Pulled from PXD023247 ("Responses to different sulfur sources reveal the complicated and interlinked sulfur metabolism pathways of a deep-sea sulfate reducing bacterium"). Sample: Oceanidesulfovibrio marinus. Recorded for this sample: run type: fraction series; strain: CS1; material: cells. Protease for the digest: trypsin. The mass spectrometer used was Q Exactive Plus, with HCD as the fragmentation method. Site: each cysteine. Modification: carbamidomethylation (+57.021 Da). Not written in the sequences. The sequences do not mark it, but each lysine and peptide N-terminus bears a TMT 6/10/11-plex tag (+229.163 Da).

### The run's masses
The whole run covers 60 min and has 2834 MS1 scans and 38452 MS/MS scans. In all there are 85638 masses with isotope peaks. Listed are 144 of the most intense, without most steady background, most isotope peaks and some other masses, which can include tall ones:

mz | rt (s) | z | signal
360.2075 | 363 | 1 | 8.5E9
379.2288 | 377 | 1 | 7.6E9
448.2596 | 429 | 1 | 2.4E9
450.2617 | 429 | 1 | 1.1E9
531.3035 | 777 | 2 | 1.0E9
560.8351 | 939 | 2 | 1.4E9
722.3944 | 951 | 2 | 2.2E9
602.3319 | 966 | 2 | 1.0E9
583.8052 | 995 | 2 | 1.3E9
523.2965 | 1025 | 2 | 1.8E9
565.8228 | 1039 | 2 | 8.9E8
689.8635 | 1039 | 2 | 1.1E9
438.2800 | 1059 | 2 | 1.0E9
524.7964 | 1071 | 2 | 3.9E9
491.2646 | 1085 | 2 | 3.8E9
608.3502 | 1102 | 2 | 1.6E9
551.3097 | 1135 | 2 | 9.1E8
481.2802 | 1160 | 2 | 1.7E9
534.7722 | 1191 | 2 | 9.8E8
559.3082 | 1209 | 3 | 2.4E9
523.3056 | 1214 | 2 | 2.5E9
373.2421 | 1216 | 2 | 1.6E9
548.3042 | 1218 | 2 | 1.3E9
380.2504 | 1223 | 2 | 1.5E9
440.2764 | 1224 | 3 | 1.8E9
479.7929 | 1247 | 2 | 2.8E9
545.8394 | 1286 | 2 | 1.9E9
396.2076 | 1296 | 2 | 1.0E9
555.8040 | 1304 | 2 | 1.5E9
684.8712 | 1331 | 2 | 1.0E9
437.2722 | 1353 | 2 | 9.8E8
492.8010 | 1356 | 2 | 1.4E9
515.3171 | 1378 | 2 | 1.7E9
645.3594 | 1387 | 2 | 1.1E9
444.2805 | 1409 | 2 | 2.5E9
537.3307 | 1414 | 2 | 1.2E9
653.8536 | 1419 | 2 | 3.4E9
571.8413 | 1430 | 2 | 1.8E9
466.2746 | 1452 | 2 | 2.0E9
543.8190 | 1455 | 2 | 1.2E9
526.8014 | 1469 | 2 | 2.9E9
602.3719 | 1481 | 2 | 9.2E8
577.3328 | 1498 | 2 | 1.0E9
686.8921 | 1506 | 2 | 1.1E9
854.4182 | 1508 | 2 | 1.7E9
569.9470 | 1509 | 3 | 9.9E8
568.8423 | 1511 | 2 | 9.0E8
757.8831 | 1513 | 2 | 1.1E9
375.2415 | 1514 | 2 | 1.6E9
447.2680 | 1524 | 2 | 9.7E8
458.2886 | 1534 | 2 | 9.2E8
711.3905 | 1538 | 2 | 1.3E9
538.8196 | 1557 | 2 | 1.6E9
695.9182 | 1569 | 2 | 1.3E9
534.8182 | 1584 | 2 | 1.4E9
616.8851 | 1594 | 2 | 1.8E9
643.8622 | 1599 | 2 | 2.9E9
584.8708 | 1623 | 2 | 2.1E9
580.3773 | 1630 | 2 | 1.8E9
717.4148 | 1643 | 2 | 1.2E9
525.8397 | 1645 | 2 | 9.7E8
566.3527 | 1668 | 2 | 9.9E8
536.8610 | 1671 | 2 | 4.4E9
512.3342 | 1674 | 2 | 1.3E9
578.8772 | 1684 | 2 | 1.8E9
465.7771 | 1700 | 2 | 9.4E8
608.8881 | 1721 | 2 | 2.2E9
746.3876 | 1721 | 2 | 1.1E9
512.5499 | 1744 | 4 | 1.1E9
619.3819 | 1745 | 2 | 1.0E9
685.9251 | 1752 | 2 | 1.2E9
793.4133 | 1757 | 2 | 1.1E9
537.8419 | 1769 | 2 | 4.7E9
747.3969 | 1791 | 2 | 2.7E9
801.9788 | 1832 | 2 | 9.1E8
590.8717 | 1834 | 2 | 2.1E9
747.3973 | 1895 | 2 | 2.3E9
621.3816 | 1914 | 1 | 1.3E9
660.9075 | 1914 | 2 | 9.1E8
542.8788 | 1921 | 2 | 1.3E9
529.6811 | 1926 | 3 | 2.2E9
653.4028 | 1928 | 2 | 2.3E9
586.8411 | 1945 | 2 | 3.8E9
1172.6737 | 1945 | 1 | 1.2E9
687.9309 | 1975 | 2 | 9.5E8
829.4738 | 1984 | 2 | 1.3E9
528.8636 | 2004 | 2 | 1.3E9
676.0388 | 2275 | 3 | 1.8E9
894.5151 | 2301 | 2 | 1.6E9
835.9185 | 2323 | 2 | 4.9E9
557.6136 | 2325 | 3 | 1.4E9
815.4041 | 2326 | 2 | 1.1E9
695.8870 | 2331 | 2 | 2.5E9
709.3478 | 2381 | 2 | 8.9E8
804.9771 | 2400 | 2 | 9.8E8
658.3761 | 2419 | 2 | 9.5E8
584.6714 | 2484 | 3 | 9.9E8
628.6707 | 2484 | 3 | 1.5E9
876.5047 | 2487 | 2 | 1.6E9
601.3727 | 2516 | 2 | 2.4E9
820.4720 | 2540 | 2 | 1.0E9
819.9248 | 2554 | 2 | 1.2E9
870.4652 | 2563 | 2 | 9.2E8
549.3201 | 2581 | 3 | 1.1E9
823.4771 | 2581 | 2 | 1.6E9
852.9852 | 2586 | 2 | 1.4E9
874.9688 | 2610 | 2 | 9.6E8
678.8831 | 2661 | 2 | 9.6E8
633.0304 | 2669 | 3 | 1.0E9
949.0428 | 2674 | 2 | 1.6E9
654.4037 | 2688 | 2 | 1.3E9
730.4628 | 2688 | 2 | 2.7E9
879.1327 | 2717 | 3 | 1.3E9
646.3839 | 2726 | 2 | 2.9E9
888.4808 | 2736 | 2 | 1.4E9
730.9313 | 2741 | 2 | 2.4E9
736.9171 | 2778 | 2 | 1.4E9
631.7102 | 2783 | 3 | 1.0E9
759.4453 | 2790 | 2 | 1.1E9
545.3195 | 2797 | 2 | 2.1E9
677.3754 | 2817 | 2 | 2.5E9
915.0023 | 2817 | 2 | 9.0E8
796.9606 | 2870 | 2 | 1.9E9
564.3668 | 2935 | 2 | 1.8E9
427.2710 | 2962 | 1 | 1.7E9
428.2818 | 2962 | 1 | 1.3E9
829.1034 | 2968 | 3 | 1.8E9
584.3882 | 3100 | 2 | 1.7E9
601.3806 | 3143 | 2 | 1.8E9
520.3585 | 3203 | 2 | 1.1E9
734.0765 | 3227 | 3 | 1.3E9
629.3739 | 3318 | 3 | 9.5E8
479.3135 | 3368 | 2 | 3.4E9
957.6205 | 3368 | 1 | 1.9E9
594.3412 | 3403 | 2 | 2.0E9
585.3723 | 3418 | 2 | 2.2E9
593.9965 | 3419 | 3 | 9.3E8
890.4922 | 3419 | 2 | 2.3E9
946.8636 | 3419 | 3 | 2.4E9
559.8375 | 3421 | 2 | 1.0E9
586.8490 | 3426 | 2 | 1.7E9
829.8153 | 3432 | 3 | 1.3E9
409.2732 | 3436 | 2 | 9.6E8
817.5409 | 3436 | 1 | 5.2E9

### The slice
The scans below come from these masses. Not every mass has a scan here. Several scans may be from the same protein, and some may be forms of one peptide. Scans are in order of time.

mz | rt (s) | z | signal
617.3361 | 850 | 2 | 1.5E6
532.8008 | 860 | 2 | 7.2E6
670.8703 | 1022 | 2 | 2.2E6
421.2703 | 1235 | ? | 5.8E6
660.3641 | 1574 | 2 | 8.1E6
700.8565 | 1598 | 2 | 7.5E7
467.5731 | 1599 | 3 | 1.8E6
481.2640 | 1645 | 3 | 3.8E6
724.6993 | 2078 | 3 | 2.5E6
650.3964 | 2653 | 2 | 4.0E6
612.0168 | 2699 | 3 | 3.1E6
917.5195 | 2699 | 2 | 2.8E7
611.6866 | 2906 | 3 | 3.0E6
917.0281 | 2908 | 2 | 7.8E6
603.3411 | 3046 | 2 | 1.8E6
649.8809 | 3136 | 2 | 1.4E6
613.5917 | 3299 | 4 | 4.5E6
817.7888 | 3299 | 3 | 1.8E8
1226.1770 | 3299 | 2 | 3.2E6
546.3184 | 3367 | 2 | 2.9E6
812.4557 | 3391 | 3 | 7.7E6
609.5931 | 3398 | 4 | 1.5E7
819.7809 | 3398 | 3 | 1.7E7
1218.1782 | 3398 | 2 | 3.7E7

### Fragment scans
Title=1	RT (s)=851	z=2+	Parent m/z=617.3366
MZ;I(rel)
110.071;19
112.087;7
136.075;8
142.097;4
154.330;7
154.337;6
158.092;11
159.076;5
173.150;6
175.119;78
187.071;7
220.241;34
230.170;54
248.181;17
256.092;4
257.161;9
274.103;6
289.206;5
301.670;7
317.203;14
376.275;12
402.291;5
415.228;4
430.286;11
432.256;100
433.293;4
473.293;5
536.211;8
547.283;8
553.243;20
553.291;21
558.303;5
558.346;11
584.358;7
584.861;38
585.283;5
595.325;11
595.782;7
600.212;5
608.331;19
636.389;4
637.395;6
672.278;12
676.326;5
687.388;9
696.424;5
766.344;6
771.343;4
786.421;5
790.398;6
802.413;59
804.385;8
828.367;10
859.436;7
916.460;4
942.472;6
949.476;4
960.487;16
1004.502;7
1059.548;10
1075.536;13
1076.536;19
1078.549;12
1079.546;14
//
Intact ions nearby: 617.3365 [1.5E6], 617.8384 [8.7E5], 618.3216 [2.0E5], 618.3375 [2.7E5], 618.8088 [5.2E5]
Peptide: SLQEDGTVR
ID confidence: 99%
Competing matches: none
Assignments: 175.119 is y1, 432.256 is y4, 547.283 is y5, 676.326 is y6, 804.385 is y7, 317.203 is b1, 430.286 is b2, 558.346 is b3, 687.388 is b4, 802.413 is b5, 859.436 is b6, 960.487 is b7, 1059.548 is b8, 158.092 is y1-NH3, 257.161 is y2-NH3, 415.228 is y4-NH3, 942.472 is b7-H2O, 289.206 is a1, 402.291 is a2, 608.331 is p-H2O^2+, 159.076 is internal-GT, 256.092 is internal-DGT-H2O, 274.103 is internal-DGT, 112.087 is imm. R-NH3, 230.170 is intact tag

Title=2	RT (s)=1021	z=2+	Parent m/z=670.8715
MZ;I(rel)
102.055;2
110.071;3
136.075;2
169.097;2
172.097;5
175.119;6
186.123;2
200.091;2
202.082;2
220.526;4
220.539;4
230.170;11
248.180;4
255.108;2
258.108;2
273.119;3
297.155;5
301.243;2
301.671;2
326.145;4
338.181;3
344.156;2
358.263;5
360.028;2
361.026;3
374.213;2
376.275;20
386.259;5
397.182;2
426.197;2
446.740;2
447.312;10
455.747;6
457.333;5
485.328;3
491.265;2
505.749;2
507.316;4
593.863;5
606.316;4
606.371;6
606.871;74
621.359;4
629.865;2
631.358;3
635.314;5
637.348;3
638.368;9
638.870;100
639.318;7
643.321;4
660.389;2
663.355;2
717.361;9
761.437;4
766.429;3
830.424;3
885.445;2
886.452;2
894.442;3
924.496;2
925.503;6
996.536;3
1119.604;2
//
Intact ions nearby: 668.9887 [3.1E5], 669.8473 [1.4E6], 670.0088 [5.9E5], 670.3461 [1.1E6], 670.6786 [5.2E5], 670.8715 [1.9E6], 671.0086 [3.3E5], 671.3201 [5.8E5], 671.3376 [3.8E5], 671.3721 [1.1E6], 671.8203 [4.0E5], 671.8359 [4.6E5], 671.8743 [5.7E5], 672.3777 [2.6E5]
Peptide: GVVM(+15.99)M(+15.99)DAK
ID confidence: 90%
Competing matches: none
Assignments: 376.275 is y1, 447.312 is y2, 386.259 is b2, 485.328 is b3, 830.424 is b6-CH4SO, 358.263 is a2, 457.333 is a3, 638.870 is p-CH4SO^2+, 230.170 is intact tag

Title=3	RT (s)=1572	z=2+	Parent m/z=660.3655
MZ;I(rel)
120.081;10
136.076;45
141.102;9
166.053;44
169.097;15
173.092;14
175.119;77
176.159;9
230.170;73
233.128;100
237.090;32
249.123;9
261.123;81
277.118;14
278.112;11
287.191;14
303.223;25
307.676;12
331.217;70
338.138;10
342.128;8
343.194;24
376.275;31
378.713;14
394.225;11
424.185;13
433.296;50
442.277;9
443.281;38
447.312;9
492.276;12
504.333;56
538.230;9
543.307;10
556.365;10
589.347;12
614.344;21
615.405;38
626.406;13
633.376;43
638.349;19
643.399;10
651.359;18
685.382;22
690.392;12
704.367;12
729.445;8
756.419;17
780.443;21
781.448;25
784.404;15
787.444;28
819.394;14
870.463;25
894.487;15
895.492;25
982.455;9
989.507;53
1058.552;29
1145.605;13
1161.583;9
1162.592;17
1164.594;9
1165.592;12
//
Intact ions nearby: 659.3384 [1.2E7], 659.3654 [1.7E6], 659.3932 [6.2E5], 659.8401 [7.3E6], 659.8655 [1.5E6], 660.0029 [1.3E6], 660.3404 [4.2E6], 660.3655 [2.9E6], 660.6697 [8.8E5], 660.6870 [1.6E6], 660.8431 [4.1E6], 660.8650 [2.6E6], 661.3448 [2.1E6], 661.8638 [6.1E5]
Peptide: TPVVVSSMDR
ID confidence: 40%
Competing matches: another sequence or form (prob. 60%)
Assignments: 175.119 is y1, 989.507 is y9, 331.217 is b1, 626.406 is b4, 1145.605 is b9, 303.223 is a1, 651.359 is p-H2O^2+, 230.170 is intact tag

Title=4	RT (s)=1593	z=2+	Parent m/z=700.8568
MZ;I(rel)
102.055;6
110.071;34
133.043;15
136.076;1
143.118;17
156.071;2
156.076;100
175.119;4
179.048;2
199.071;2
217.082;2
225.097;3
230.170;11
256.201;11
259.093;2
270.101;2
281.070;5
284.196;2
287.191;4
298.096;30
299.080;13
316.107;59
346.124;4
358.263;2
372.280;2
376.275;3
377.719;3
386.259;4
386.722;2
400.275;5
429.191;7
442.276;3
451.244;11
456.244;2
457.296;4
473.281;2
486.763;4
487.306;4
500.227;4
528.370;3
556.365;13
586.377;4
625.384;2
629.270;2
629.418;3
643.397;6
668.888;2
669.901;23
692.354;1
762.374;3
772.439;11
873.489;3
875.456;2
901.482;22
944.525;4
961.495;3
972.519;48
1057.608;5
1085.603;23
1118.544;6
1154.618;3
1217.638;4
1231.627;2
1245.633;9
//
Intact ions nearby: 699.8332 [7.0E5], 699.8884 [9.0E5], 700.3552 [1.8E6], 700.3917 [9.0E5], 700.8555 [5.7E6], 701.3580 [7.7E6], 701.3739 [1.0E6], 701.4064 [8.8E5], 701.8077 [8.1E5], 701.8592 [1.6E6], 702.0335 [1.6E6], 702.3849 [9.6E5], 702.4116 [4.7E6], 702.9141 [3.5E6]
Peptide: GLGVSEEAICH
ID confidence: 99%
Competing matches: none
Assignments: 156.076 is y1, 316.107 is y2, 429.191 is y3, 500.227 is y4, 629.270 is y5, 287.191 is b1, 400.275 is b2, 457.296 is b3, 556.365 is b4, 643.397 is b5, 772.439 is b6, 901.482 is b7, 972.519 is b8, 1085.603 is b9, 1245.633 is b10, 298.096 is y2-H2O, 625.384 is b5-H2O, 372.280 is a2, 528.370 is a4, 873.489 is a7, 944.525 is a8, 1057.608 is a9, 1217.638 is a10, 199.071 is internal-SE-H2O, 217.082 is internal-SE, 259.093 is internal-EE, 346.124 is internal-SEE, 102.055 is imm. E, 110.071 is imm. H, 133.043 is imm. C(cam), 230.170 is intact tag

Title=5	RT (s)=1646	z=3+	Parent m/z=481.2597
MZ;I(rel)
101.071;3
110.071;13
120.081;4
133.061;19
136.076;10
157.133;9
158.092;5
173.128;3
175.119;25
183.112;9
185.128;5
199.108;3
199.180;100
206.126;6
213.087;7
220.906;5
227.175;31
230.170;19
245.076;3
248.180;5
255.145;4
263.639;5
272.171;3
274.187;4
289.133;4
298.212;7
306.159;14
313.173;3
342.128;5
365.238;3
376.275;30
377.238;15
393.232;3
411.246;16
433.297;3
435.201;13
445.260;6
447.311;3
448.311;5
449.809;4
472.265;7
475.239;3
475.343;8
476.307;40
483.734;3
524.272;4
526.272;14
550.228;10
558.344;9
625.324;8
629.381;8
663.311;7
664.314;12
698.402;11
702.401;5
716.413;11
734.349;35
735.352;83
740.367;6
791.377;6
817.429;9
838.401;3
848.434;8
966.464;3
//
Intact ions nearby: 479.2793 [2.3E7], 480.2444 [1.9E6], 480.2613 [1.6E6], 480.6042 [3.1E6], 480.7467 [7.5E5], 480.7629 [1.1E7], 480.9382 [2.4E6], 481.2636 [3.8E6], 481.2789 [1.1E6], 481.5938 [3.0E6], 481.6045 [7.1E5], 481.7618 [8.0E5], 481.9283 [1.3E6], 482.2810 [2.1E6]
Peptide: FVPEDVDHVR
ID confidence: 99%
Competing matches: none
Assignments: 175.119 is y1, 274.187 is y2, 411.246 is y3, 206.126 is y3^2+, 526.272 is y4, 263.639 is y4^2+, 313.173 is y5^2+, 740.367 is y6, 966.464 is y8, 483.734 is y8^2+, 377.238 is b1, 476.307 is b2, 702.401 is b4, 817.429 is b5, 158.092 is y1-NH3, 393.232 is y3-H2O, 625.324 is b9-H2O^2+, 448.311 is a2, 342.128 is internal-PED, 110.071 is imm. H, 120.081 is imm. F, 230.170 is intact tag

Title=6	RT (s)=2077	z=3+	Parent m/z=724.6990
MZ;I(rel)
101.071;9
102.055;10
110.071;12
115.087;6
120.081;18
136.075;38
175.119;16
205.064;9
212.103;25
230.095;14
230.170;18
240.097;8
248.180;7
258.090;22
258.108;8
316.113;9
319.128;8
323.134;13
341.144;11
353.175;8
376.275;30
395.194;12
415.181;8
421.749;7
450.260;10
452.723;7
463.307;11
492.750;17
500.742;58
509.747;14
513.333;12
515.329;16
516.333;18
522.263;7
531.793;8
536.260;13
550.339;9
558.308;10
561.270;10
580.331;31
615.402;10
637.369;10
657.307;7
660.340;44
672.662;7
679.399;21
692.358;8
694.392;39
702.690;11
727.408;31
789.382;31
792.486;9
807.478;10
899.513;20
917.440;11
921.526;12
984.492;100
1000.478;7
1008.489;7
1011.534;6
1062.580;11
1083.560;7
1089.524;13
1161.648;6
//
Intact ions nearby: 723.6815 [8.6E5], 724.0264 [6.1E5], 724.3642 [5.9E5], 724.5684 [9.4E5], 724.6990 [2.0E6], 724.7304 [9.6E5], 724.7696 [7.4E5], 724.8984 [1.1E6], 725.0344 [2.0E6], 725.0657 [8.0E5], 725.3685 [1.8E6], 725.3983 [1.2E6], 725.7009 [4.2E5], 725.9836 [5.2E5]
Peptide: DDTVEQTAVPCPDLAGVR
ID confidence: 99%
Competing matches: none
Assignments: 175.119 is y1, 515.329 is y5, 727.408 is y7, 984.492 is y9, 492.750 is y9^2+, 1083.560 is y10, 692.358 is y13^2+, 561.270 is b3, 660.340 is b4, 789.382 is b5, 917.440 is b6, 1089.524 is b8, 1000.478 is b7-H2O, 101.071 is imm. Q, 102.055 is imm. E, 230.170 is intact tag

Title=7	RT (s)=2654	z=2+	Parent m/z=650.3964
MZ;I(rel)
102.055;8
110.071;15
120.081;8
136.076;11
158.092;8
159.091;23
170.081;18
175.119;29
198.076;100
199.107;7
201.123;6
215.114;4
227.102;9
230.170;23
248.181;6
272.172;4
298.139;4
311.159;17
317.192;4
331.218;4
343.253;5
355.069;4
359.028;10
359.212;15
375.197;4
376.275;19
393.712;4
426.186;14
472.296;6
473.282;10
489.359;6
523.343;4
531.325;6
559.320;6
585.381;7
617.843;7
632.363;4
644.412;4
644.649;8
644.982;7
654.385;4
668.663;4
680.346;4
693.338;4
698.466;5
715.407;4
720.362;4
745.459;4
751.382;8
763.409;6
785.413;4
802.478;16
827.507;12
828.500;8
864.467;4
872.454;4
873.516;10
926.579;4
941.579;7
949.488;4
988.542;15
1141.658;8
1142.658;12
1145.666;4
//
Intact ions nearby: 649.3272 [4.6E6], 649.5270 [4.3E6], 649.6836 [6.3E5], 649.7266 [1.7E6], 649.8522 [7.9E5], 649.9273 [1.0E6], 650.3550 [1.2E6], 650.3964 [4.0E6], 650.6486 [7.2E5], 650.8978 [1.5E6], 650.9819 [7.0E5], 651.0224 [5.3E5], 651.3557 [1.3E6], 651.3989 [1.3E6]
Peptide: EILLEVAAGR
ID confidence: 99%
Competing matches: none
Assignments: 175.119 is y1, 473.282 is y5, 715.407 is y7, 828.500 is y8, 941.579 is y9, 359.212 is b1, 472.296 is b2, 585.381 is b3, 698.466 is b4, 827.507 is b5, 926.579 is b6, 158.092 is y1-NH3, 215.114 is y2-NH3, 331.218 is a1, 102.055 is imm. E, 230.170 is intact tag
Likely also present: EHSHPFDIAEAHTLDAVLDEPEALAER [z=5] - 375.197 is y3, 559.320 is y5, 720.362 is b4, 785.413 is y7

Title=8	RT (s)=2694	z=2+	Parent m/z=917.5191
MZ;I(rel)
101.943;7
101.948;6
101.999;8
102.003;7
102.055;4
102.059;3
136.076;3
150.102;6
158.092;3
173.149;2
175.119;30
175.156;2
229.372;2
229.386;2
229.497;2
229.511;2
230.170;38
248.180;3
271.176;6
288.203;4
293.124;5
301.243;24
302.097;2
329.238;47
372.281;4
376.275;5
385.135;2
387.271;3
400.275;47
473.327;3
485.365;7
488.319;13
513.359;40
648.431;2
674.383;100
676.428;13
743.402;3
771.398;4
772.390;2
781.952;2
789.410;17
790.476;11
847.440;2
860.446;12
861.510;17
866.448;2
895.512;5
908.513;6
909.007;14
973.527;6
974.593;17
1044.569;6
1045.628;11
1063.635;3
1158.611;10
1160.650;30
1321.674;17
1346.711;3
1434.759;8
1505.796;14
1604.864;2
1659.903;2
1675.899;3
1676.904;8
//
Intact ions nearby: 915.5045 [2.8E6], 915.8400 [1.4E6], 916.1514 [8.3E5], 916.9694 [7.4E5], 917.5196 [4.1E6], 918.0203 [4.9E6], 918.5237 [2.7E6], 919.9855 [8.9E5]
Peptide: VAIYNAIAN(+0.98)GETVLR
ID confidence: 99%
Competing matches: none
Assignments: 175.119 is y1, 288.203 is y2, 387.271 is y3, 488.319 is y4, 674.383 is y6, 789.410 is y7, 860.446 is y8, 973.527 is y9, 1044.569 is y10, 1158.611 is y11, 1321.674 is y12, 1434.759 is y13, 1505.796 is y14, 329.238 is b1, 400.275 is b2, 513.359 is b3, 676.428 is b4, 861.510 is b6, 974.593 is b7, 1045.628 is b8, 1160.650 is b9, 1346.711 is b11, 1659.903 is b14, 158.092 is y1-NH3, 271.176 is y2-NH3, 771.398 is y7-H2O, 772.390 is y7-NH3, 301.243 is a1, 372.281 is a2, 485.365 is a3, 648.431 is a4, 908.513 is p-H2O^2+, 909.007 is p-NH3^2+, 302.097 is internal-N(+0.98)GE, 102.055 is imm. E, 136.076 is imm. Y, 230.170 is intact tag

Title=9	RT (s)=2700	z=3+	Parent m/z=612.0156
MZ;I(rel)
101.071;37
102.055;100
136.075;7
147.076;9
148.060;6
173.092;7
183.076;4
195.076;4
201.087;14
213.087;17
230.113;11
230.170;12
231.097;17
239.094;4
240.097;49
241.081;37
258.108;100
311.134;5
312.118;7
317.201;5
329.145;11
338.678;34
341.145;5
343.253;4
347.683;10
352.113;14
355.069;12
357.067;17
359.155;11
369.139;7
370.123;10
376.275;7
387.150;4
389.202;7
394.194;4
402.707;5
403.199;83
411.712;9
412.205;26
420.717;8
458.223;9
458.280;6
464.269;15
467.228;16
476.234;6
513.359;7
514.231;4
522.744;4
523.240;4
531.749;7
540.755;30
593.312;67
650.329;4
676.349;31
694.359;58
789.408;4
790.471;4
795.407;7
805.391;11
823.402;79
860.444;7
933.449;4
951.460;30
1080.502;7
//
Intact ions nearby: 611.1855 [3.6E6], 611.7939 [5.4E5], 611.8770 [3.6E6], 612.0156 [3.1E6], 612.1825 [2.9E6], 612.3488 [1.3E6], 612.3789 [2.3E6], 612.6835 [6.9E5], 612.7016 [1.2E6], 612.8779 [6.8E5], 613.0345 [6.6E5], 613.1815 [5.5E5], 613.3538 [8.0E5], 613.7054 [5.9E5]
Peptide: no reliable match

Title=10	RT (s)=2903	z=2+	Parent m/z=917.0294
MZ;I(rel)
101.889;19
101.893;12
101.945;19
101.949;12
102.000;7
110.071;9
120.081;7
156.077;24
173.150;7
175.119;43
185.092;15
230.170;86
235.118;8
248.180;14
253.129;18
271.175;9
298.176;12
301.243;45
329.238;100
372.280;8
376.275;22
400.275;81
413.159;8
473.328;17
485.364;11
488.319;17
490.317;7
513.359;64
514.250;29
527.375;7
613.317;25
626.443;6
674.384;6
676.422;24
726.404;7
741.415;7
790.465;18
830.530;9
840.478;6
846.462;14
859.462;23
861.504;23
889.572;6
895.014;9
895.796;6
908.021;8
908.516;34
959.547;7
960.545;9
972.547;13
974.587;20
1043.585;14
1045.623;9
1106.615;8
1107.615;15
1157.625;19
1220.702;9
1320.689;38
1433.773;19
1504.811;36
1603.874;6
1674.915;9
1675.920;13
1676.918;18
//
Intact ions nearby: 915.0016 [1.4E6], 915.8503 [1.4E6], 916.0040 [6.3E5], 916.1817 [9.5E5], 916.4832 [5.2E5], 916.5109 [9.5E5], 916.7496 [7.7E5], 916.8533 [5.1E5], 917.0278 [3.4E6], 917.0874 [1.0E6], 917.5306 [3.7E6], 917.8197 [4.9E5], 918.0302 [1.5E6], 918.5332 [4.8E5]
Relative to scan 8, the neutral mass is about 0.98 Da lighter. Shared peaks include that scan's b3, b4, b6, b7, b8, y1, y4 and y6. Moved by the same mass: that scan's y8 to 859.462, y9 to 972.547, y10 to 1043.585, y11 to 1157.625, y12 to 1320.689.
Peptide: VAIYNAIANGETVLR
ID confidence: 99%
Competing matches: none
Assignments: 175.119 is y1, 488.319 is y4, 674.384 is y6, 859.462 is y8, 972.547 is y9, 1043.585 is y10, 1157.625 is y11, 1320.689 is y12, 1433.773 is y13, 1504.811 is y14, 329.238 is b1, 400.275 is b2, 513.359 is b3, 676.422 is b4, 790.465 is b5, 861.504 is b6, 974.587 is b7, 1045.623 is b8, 271.175 is y2-NH3, 301.243 is a1, 372.280 is a2, 485.364 is a3, 908.021 is p-H2O^2+, 908.516 is p-NH3^2+, 230.170 is intact tag

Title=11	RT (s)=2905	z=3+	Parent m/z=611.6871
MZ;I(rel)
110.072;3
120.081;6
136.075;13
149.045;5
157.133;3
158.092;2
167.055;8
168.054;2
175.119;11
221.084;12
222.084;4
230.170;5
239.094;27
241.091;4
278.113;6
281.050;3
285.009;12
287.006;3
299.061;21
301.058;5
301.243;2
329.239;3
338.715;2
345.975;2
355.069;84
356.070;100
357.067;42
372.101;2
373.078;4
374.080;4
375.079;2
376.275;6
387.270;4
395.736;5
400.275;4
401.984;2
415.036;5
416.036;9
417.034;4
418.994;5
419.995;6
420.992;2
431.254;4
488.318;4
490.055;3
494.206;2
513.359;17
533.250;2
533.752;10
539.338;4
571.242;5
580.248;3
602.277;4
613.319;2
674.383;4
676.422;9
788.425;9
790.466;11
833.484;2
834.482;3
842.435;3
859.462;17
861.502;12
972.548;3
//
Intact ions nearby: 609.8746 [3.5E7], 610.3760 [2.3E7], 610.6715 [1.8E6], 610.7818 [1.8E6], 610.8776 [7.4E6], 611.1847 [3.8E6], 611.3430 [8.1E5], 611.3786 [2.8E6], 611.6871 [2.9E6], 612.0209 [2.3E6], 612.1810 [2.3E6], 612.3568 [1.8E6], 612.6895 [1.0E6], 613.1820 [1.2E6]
Same neutral mass as scan 10, in a different charge state and at about the same time. Shared peaks include that scan's b4, b5, b6, y1, y4, y6, y8 and y9.
Peptide: VAIYNAIANGETVLR
ID confidence: 99%
Competing matches: none
Assignments: 175.119 is y1, 387.270 is y3, 488.318 is y4, 674.383 is y6, 788.425 is y7, 859.462 is y8, 972.548 is y9, 329.239 is b1, 400.275 is b2, 513.359 is b3, 676.422 is b4, 790.466 is b5, 861.502 is b6, 158.092 is y1-NH3, 842.435 is y8-NH3, 301.243 is a1, 136.075 is imm. Y, 230.170 is intact tag

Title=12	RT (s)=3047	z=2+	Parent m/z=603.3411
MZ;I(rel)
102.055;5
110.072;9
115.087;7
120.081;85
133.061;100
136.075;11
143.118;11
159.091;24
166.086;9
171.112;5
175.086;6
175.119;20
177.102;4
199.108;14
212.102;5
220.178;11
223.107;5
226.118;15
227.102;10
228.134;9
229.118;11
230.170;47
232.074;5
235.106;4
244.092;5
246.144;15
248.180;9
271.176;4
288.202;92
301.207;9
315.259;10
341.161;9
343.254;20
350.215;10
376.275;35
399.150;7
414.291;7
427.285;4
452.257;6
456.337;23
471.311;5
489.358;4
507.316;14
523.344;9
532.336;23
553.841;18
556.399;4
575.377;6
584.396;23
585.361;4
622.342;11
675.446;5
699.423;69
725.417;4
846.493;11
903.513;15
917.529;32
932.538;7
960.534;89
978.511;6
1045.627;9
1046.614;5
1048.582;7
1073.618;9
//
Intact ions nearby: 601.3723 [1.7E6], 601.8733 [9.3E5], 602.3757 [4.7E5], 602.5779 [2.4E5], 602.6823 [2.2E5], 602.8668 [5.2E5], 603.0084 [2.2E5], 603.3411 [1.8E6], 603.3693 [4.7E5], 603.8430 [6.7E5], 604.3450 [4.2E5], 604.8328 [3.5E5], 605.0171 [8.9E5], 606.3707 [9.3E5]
Peptide: ILQDFGGLN
ID confidence: 99%
Competing matches: none
Assignments: 133.061 is y1, 246.144 is y2, 343.254 is b1, 456.337 is b2, 584.396 is b3, 699.423 is b4, 846.493 is b5, 903.513 is b6, 960.534 is b7, 1073.618 is b8, 228.134 is y2-H2O, 229.118 is y2-NH3, 315.259 is a1, 556.399 is a3, 932.538 is a7, 1045.627 is a8, 143.118 is internal-GL-CO, 171.112 is internal-GL, 244.092 is internal-QD, 120.081 is imm. F, 230.170 is intact tag

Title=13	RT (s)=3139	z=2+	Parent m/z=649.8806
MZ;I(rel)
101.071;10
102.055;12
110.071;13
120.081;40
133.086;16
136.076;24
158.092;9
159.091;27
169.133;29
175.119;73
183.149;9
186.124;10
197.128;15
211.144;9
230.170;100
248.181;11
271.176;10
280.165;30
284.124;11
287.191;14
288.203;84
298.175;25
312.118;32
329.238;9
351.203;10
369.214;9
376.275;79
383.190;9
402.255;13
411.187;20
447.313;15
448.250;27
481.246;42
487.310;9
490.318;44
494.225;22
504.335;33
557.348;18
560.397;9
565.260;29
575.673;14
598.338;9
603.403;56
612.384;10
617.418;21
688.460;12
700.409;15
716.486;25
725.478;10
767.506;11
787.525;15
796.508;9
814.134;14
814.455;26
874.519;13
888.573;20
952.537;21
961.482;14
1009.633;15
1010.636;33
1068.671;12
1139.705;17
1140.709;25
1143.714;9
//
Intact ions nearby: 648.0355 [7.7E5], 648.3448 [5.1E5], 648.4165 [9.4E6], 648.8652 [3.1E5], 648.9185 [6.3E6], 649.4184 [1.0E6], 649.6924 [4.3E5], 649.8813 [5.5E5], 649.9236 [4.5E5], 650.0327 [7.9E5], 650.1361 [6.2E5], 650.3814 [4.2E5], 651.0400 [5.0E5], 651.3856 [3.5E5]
Peptide: none found

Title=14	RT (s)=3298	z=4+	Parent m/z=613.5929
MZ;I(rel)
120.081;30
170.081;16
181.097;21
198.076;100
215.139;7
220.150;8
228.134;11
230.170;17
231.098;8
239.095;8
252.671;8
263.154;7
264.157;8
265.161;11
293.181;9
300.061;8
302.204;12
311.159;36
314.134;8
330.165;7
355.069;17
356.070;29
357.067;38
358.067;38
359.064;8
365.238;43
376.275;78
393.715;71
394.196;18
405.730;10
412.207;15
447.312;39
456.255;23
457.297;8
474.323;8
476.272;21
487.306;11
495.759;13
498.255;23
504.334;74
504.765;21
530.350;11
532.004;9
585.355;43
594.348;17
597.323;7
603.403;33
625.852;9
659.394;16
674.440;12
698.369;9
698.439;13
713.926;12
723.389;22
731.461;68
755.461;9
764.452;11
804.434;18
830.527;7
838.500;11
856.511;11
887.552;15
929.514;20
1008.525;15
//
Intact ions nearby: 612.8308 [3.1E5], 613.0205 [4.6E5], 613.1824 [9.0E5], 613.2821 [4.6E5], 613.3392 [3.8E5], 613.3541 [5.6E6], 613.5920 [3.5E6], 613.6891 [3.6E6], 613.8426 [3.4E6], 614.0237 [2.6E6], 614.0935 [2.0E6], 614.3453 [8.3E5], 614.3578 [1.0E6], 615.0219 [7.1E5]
Peptide: LNQIGTVTETLDTIEM(+15.99)AK
ID confidence: 99%
Competing matches: none
Assignments: 376.275 is y1, 447.312 is y2, 594.348 is y3, 723.389 is y4, 698.369 is y10^2+, 457.297 is b2, 585.355 is b3, 698.439 is b4, 755.461 is b5, 856.511 is b6, 530.350 is y3-CH4SO, 659.394 is y4-CH4SO, 838.500 is b6-H2O, 230.170 is intact tag

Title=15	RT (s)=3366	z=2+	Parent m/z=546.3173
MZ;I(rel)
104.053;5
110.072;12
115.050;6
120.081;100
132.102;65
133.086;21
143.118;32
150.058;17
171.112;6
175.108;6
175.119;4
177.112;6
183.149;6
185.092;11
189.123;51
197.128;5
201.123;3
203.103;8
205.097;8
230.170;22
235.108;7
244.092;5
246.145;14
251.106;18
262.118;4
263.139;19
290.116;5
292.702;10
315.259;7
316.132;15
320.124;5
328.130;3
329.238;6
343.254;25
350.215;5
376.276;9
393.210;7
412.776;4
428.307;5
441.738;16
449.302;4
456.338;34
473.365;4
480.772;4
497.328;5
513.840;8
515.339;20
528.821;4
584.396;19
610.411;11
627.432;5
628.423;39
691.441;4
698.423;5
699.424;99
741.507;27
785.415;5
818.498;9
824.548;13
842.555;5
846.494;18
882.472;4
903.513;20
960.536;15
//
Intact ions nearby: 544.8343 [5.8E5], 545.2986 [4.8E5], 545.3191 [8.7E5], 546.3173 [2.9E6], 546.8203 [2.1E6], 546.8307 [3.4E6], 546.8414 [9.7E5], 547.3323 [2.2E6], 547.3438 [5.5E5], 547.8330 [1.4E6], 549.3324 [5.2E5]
Relative to scan 12, this peptide measures about 114.05 Da lighter. Recurring here: scan 12's b1, b2, b3, b4, b5, b6 and b7. Moved by the same mass: that scan's y2 to 132.102 (y1 here).
Peptide: ILQDFGGL
ID confidence: 99%
Competing matches: none
Assignments: 132.102 is y1, 189.123 is y2, 246.145 is y3, 393.210 is y4, 343.254 is b1, 456.338 is b2, 584.396 is b3, 699.424 is b4, 846.494 is b5, 903.513 is b6, 960.536 is b7, 171.112 is y2-H2O, 315.259 is a1, 818.498 is a5, 115.050 is internal-GG, 205.097 is internal-FG, 244.092 is internal-QD, 262.118 is internal-FGG, 320.124 is internal-DFG, 120.081 is imm. F, 230.170 is intact tag

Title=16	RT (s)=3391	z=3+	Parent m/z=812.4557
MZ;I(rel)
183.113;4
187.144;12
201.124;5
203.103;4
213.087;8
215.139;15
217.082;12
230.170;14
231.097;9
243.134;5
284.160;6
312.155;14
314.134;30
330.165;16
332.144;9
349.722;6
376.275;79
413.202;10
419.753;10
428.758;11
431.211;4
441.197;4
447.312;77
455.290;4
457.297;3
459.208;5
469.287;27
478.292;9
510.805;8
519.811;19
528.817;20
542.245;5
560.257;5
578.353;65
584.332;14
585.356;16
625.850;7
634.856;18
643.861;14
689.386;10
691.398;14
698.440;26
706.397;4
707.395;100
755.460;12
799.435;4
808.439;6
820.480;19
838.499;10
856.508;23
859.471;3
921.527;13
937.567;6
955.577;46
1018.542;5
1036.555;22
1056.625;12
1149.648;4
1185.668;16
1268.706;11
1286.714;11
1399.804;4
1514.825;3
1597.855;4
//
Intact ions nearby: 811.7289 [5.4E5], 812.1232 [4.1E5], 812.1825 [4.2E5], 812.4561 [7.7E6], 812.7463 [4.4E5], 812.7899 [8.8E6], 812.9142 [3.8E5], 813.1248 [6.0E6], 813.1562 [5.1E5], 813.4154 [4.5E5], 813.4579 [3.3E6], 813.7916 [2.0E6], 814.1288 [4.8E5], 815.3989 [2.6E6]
Relative to scan 14, this peptide measures about 16.00 Da lighter. Shared peaks include that scan's b2, b3, b4, b5, b6, y1 and y2. Moved by the same mass: that scan's y3 to 578.353, y4 to 707.395.
Peptide: LNQIGTVTETLDTIEMAK
ID confidence: 99%
Competing matches: none
Assignments: 376.275 is y1, 447.312 is y2, 578.353 is y3, 707.395 is y4, 820.480 is y5, 921.527 is y6, 1036.555 is y7, 1149.648 is y8, 625.850 is y9^2+, 457.297 is b2, 585.356 is b3, 698.440 is b4, 755.460 is b5, 856.508 is b6, 955.577 is b7, 1056.625 is b8, 1185.668 is b9, 1286.714 is b10, 1399.804 is b11, 1514.825 is b12, 689.386 is y4-H2O, 1018.542 is y7-H2O, 838.499 is b6-H2O, 937.567 is b7-H2O, 1268.706 is b10-H2O, 1597.855 is b13-H2O, 183.113 is internal-TV-H2O, 187.144 is internal-TL-CO, 201.124 is internal-TV, 203.103 is internal-TE-CO, 213.087 is internal-TE-H2O, 215.139 is internal-TL, 217.082 is internal-DT, 231.097 is internal-TE, 243.134 is internal-IE, 312.155 is internal-VTE-H2O, 314.134 is internal-TET-H2O, 330.165 is internal-VTE, 332.144 is internal-TET, 431.211 is internal-TVTE, 459.208 is internal-ETLD, 230.170 is intact tag

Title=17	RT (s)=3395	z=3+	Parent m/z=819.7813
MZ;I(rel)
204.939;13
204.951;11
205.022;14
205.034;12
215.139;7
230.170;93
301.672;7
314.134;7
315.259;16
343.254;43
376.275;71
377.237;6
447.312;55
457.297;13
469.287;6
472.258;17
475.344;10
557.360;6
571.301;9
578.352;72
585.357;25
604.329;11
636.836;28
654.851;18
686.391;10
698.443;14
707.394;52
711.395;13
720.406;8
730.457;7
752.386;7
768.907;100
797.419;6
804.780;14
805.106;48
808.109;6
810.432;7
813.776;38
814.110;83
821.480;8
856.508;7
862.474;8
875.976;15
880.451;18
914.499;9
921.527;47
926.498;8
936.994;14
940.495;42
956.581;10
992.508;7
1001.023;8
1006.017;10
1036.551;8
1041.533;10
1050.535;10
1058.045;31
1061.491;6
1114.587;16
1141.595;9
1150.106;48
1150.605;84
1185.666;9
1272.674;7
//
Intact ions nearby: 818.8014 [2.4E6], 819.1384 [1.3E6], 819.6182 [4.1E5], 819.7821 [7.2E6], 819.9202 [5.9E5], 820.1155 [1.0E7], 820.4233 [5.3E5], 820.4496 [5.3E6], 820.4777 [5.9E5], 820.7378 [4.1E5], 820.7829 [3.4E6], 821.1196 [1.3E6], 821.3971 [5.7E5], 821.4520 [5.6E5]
Peptide: no peptide assigned

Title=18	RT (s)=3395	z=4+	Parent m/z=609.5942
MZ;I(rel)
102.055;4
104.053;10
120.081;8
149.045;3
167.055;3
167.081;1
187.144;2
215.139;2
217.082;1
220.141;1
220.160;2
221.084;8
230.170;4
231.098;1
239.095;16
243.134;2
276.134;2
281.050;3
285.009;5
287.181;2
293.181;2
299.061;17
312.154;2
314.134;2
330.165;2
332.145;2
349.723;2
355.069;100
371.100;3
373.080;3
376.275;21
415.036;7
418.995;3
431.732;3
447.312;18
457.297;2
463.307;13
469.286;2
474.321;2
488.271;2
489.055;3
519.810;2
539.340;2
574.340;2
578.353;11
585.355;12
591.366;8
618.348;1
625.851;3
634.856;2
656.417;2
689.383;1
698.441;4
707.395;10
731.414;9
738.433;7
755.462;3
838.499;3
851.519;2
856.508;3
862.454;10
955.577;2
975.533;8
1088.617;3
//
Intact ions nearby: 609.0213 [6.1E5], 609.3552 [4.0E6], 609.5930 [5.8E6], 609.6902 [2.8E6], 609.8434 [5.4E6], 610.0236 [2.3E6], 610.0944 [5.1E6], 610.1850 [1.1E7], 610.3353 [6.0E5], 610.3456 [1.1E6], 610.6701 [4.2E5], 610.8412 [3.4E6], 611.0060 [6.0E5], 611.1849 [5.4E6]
The same neutral mass as scan 16, at another charge and at about the same time. The peaks in common include scan 16's b5, b6, b7, y1, y2, y3, y4 and y9^2+.
Peptide: LNQIGTVTETLDTIEMAK
ID confidence: 99%
Competing matches: none
Assignments: 376.275 is y1, 447.312 is y2, 578.353 is y3, 707.395 is y4, 625.851 is y9^2+, 457.297 is b2, 585.355 is b3, 698.441 is b4, 755.462 is b5, 856.508 is b6, 955.577 is b7, 689.383 is y4-H2O, 738.433 is b5-NH3, 838.499 is b6-H2O, 312.154 is internal-VTE-H2O, 314.134 is internal-TET-H2O, 330.165 is internal-VTE, 332.145 is internal-TET, 102.055 is imm. E, 104.053 is imm. M, 230.170 is intact tag
Likely also present: TSLAEMLLFQSK [z=3] - 463.307 is y2, 591.366 is y3, 731.414 is b5, 851.519 is y5, 862.454 is b6, 975.533 is b7, 1088.617 is b8

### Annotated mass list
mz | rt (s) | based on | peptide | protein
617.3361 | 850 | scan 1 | SLQEDGTVR | PAS domain S-box protein (A0ABX6NFA0)
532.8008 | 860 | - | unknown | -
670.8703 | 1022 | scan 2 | GVVM(+15.99)M(+15.99)DAK | Cytidine deaminase (A0A6P1ZG99)
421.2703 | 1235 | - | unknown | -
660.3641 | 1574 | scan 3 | TPVVVSSMDR (only a guess) | PAS domain S-box protein (A0ABX6NFA0), if the peptide is right
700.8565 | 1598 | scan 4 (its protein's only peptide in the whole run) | GLGVSEEAICH | Carboxymuconolactone decarboxylase family protein (A0A6P1ZH65) (rests on one peptide)
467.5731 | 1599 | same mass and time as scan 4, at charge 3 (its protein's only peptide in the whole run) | GLGVSEEAICH | Carboxymuconolactone decarboxylase family protein (A0A6P1ZH65) (rests on one peptide)
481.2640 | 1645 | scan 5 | FVPEDVDHVR | PAS domain S-box protein (A0ABX6NFA0)
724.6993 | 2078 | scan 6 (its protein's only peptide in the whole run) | DDTVEQTAVPCPDLAGVR | Secreted protein (A0ABX6NHZ5) (rests on one peptide)
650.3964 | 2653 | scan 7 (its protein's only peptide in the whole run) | EILLEVAAGR | YihY family inner membrane protein (A0ABX6NHV3) (rests on one peptide)
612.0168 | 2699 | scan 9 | unknown | -
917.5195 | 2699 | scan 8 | VAIYNAIAN(+0.98)GETVLR | Cytidine deaminase (A0A6P1ZG99)
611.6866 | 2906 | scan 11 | VAIYNAIANGETVLR | Cytidine deaminase (A0A6P1ZG99)
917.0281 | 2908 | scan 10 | VAIYNAIANGETVLR | Cytidine deaminase (A0A6P1ZG99)
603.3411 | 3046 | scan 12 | ILQDFGGLN | Cytidine deaminase (A0A6P1ZG99)
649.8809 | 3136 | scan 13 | unknown | -
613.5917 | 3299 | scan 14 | LNQIGTVTETLDTIEM(+15.99)AK | eno
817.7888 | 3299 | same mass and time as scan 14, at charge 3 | LNQIGTVTETLDTIEM(+15.99)AK | eno
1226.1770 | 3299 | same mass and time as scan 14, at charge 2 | LNQIGTVTETLDTIEM(+15.99)AK | eno
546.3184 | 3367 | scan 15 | ILQDFGGL | Cytidine deaminase (A0A6P1ZG99)
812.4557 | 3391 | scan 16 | LNQIGTVTETLDTIEMAK | eno
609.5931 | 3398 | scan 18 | LNQIGTVTETLDTIEMAK | eno
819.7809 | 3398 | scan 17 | unknown | -
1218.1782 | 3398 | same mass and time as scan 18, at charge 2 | LNQIGTVTETLDTIEMAK | eno

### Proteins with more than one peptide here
- Scans 1 and 5: 2 peptides of PAS domain S-box protein (E8L03_10195, A0ABX6NFA0). These scans cover residues 294-303 and 567-575 of its 799 residues. Scan 3 may belong here too.
- Scans 2, 8, 10, 11, 12 and 15: 4 peptides of Cytidine deaminase (DQK91_14575, A0A6P1ZG99). These scans cover residues 153-161 and 313-335 of its 391 residues.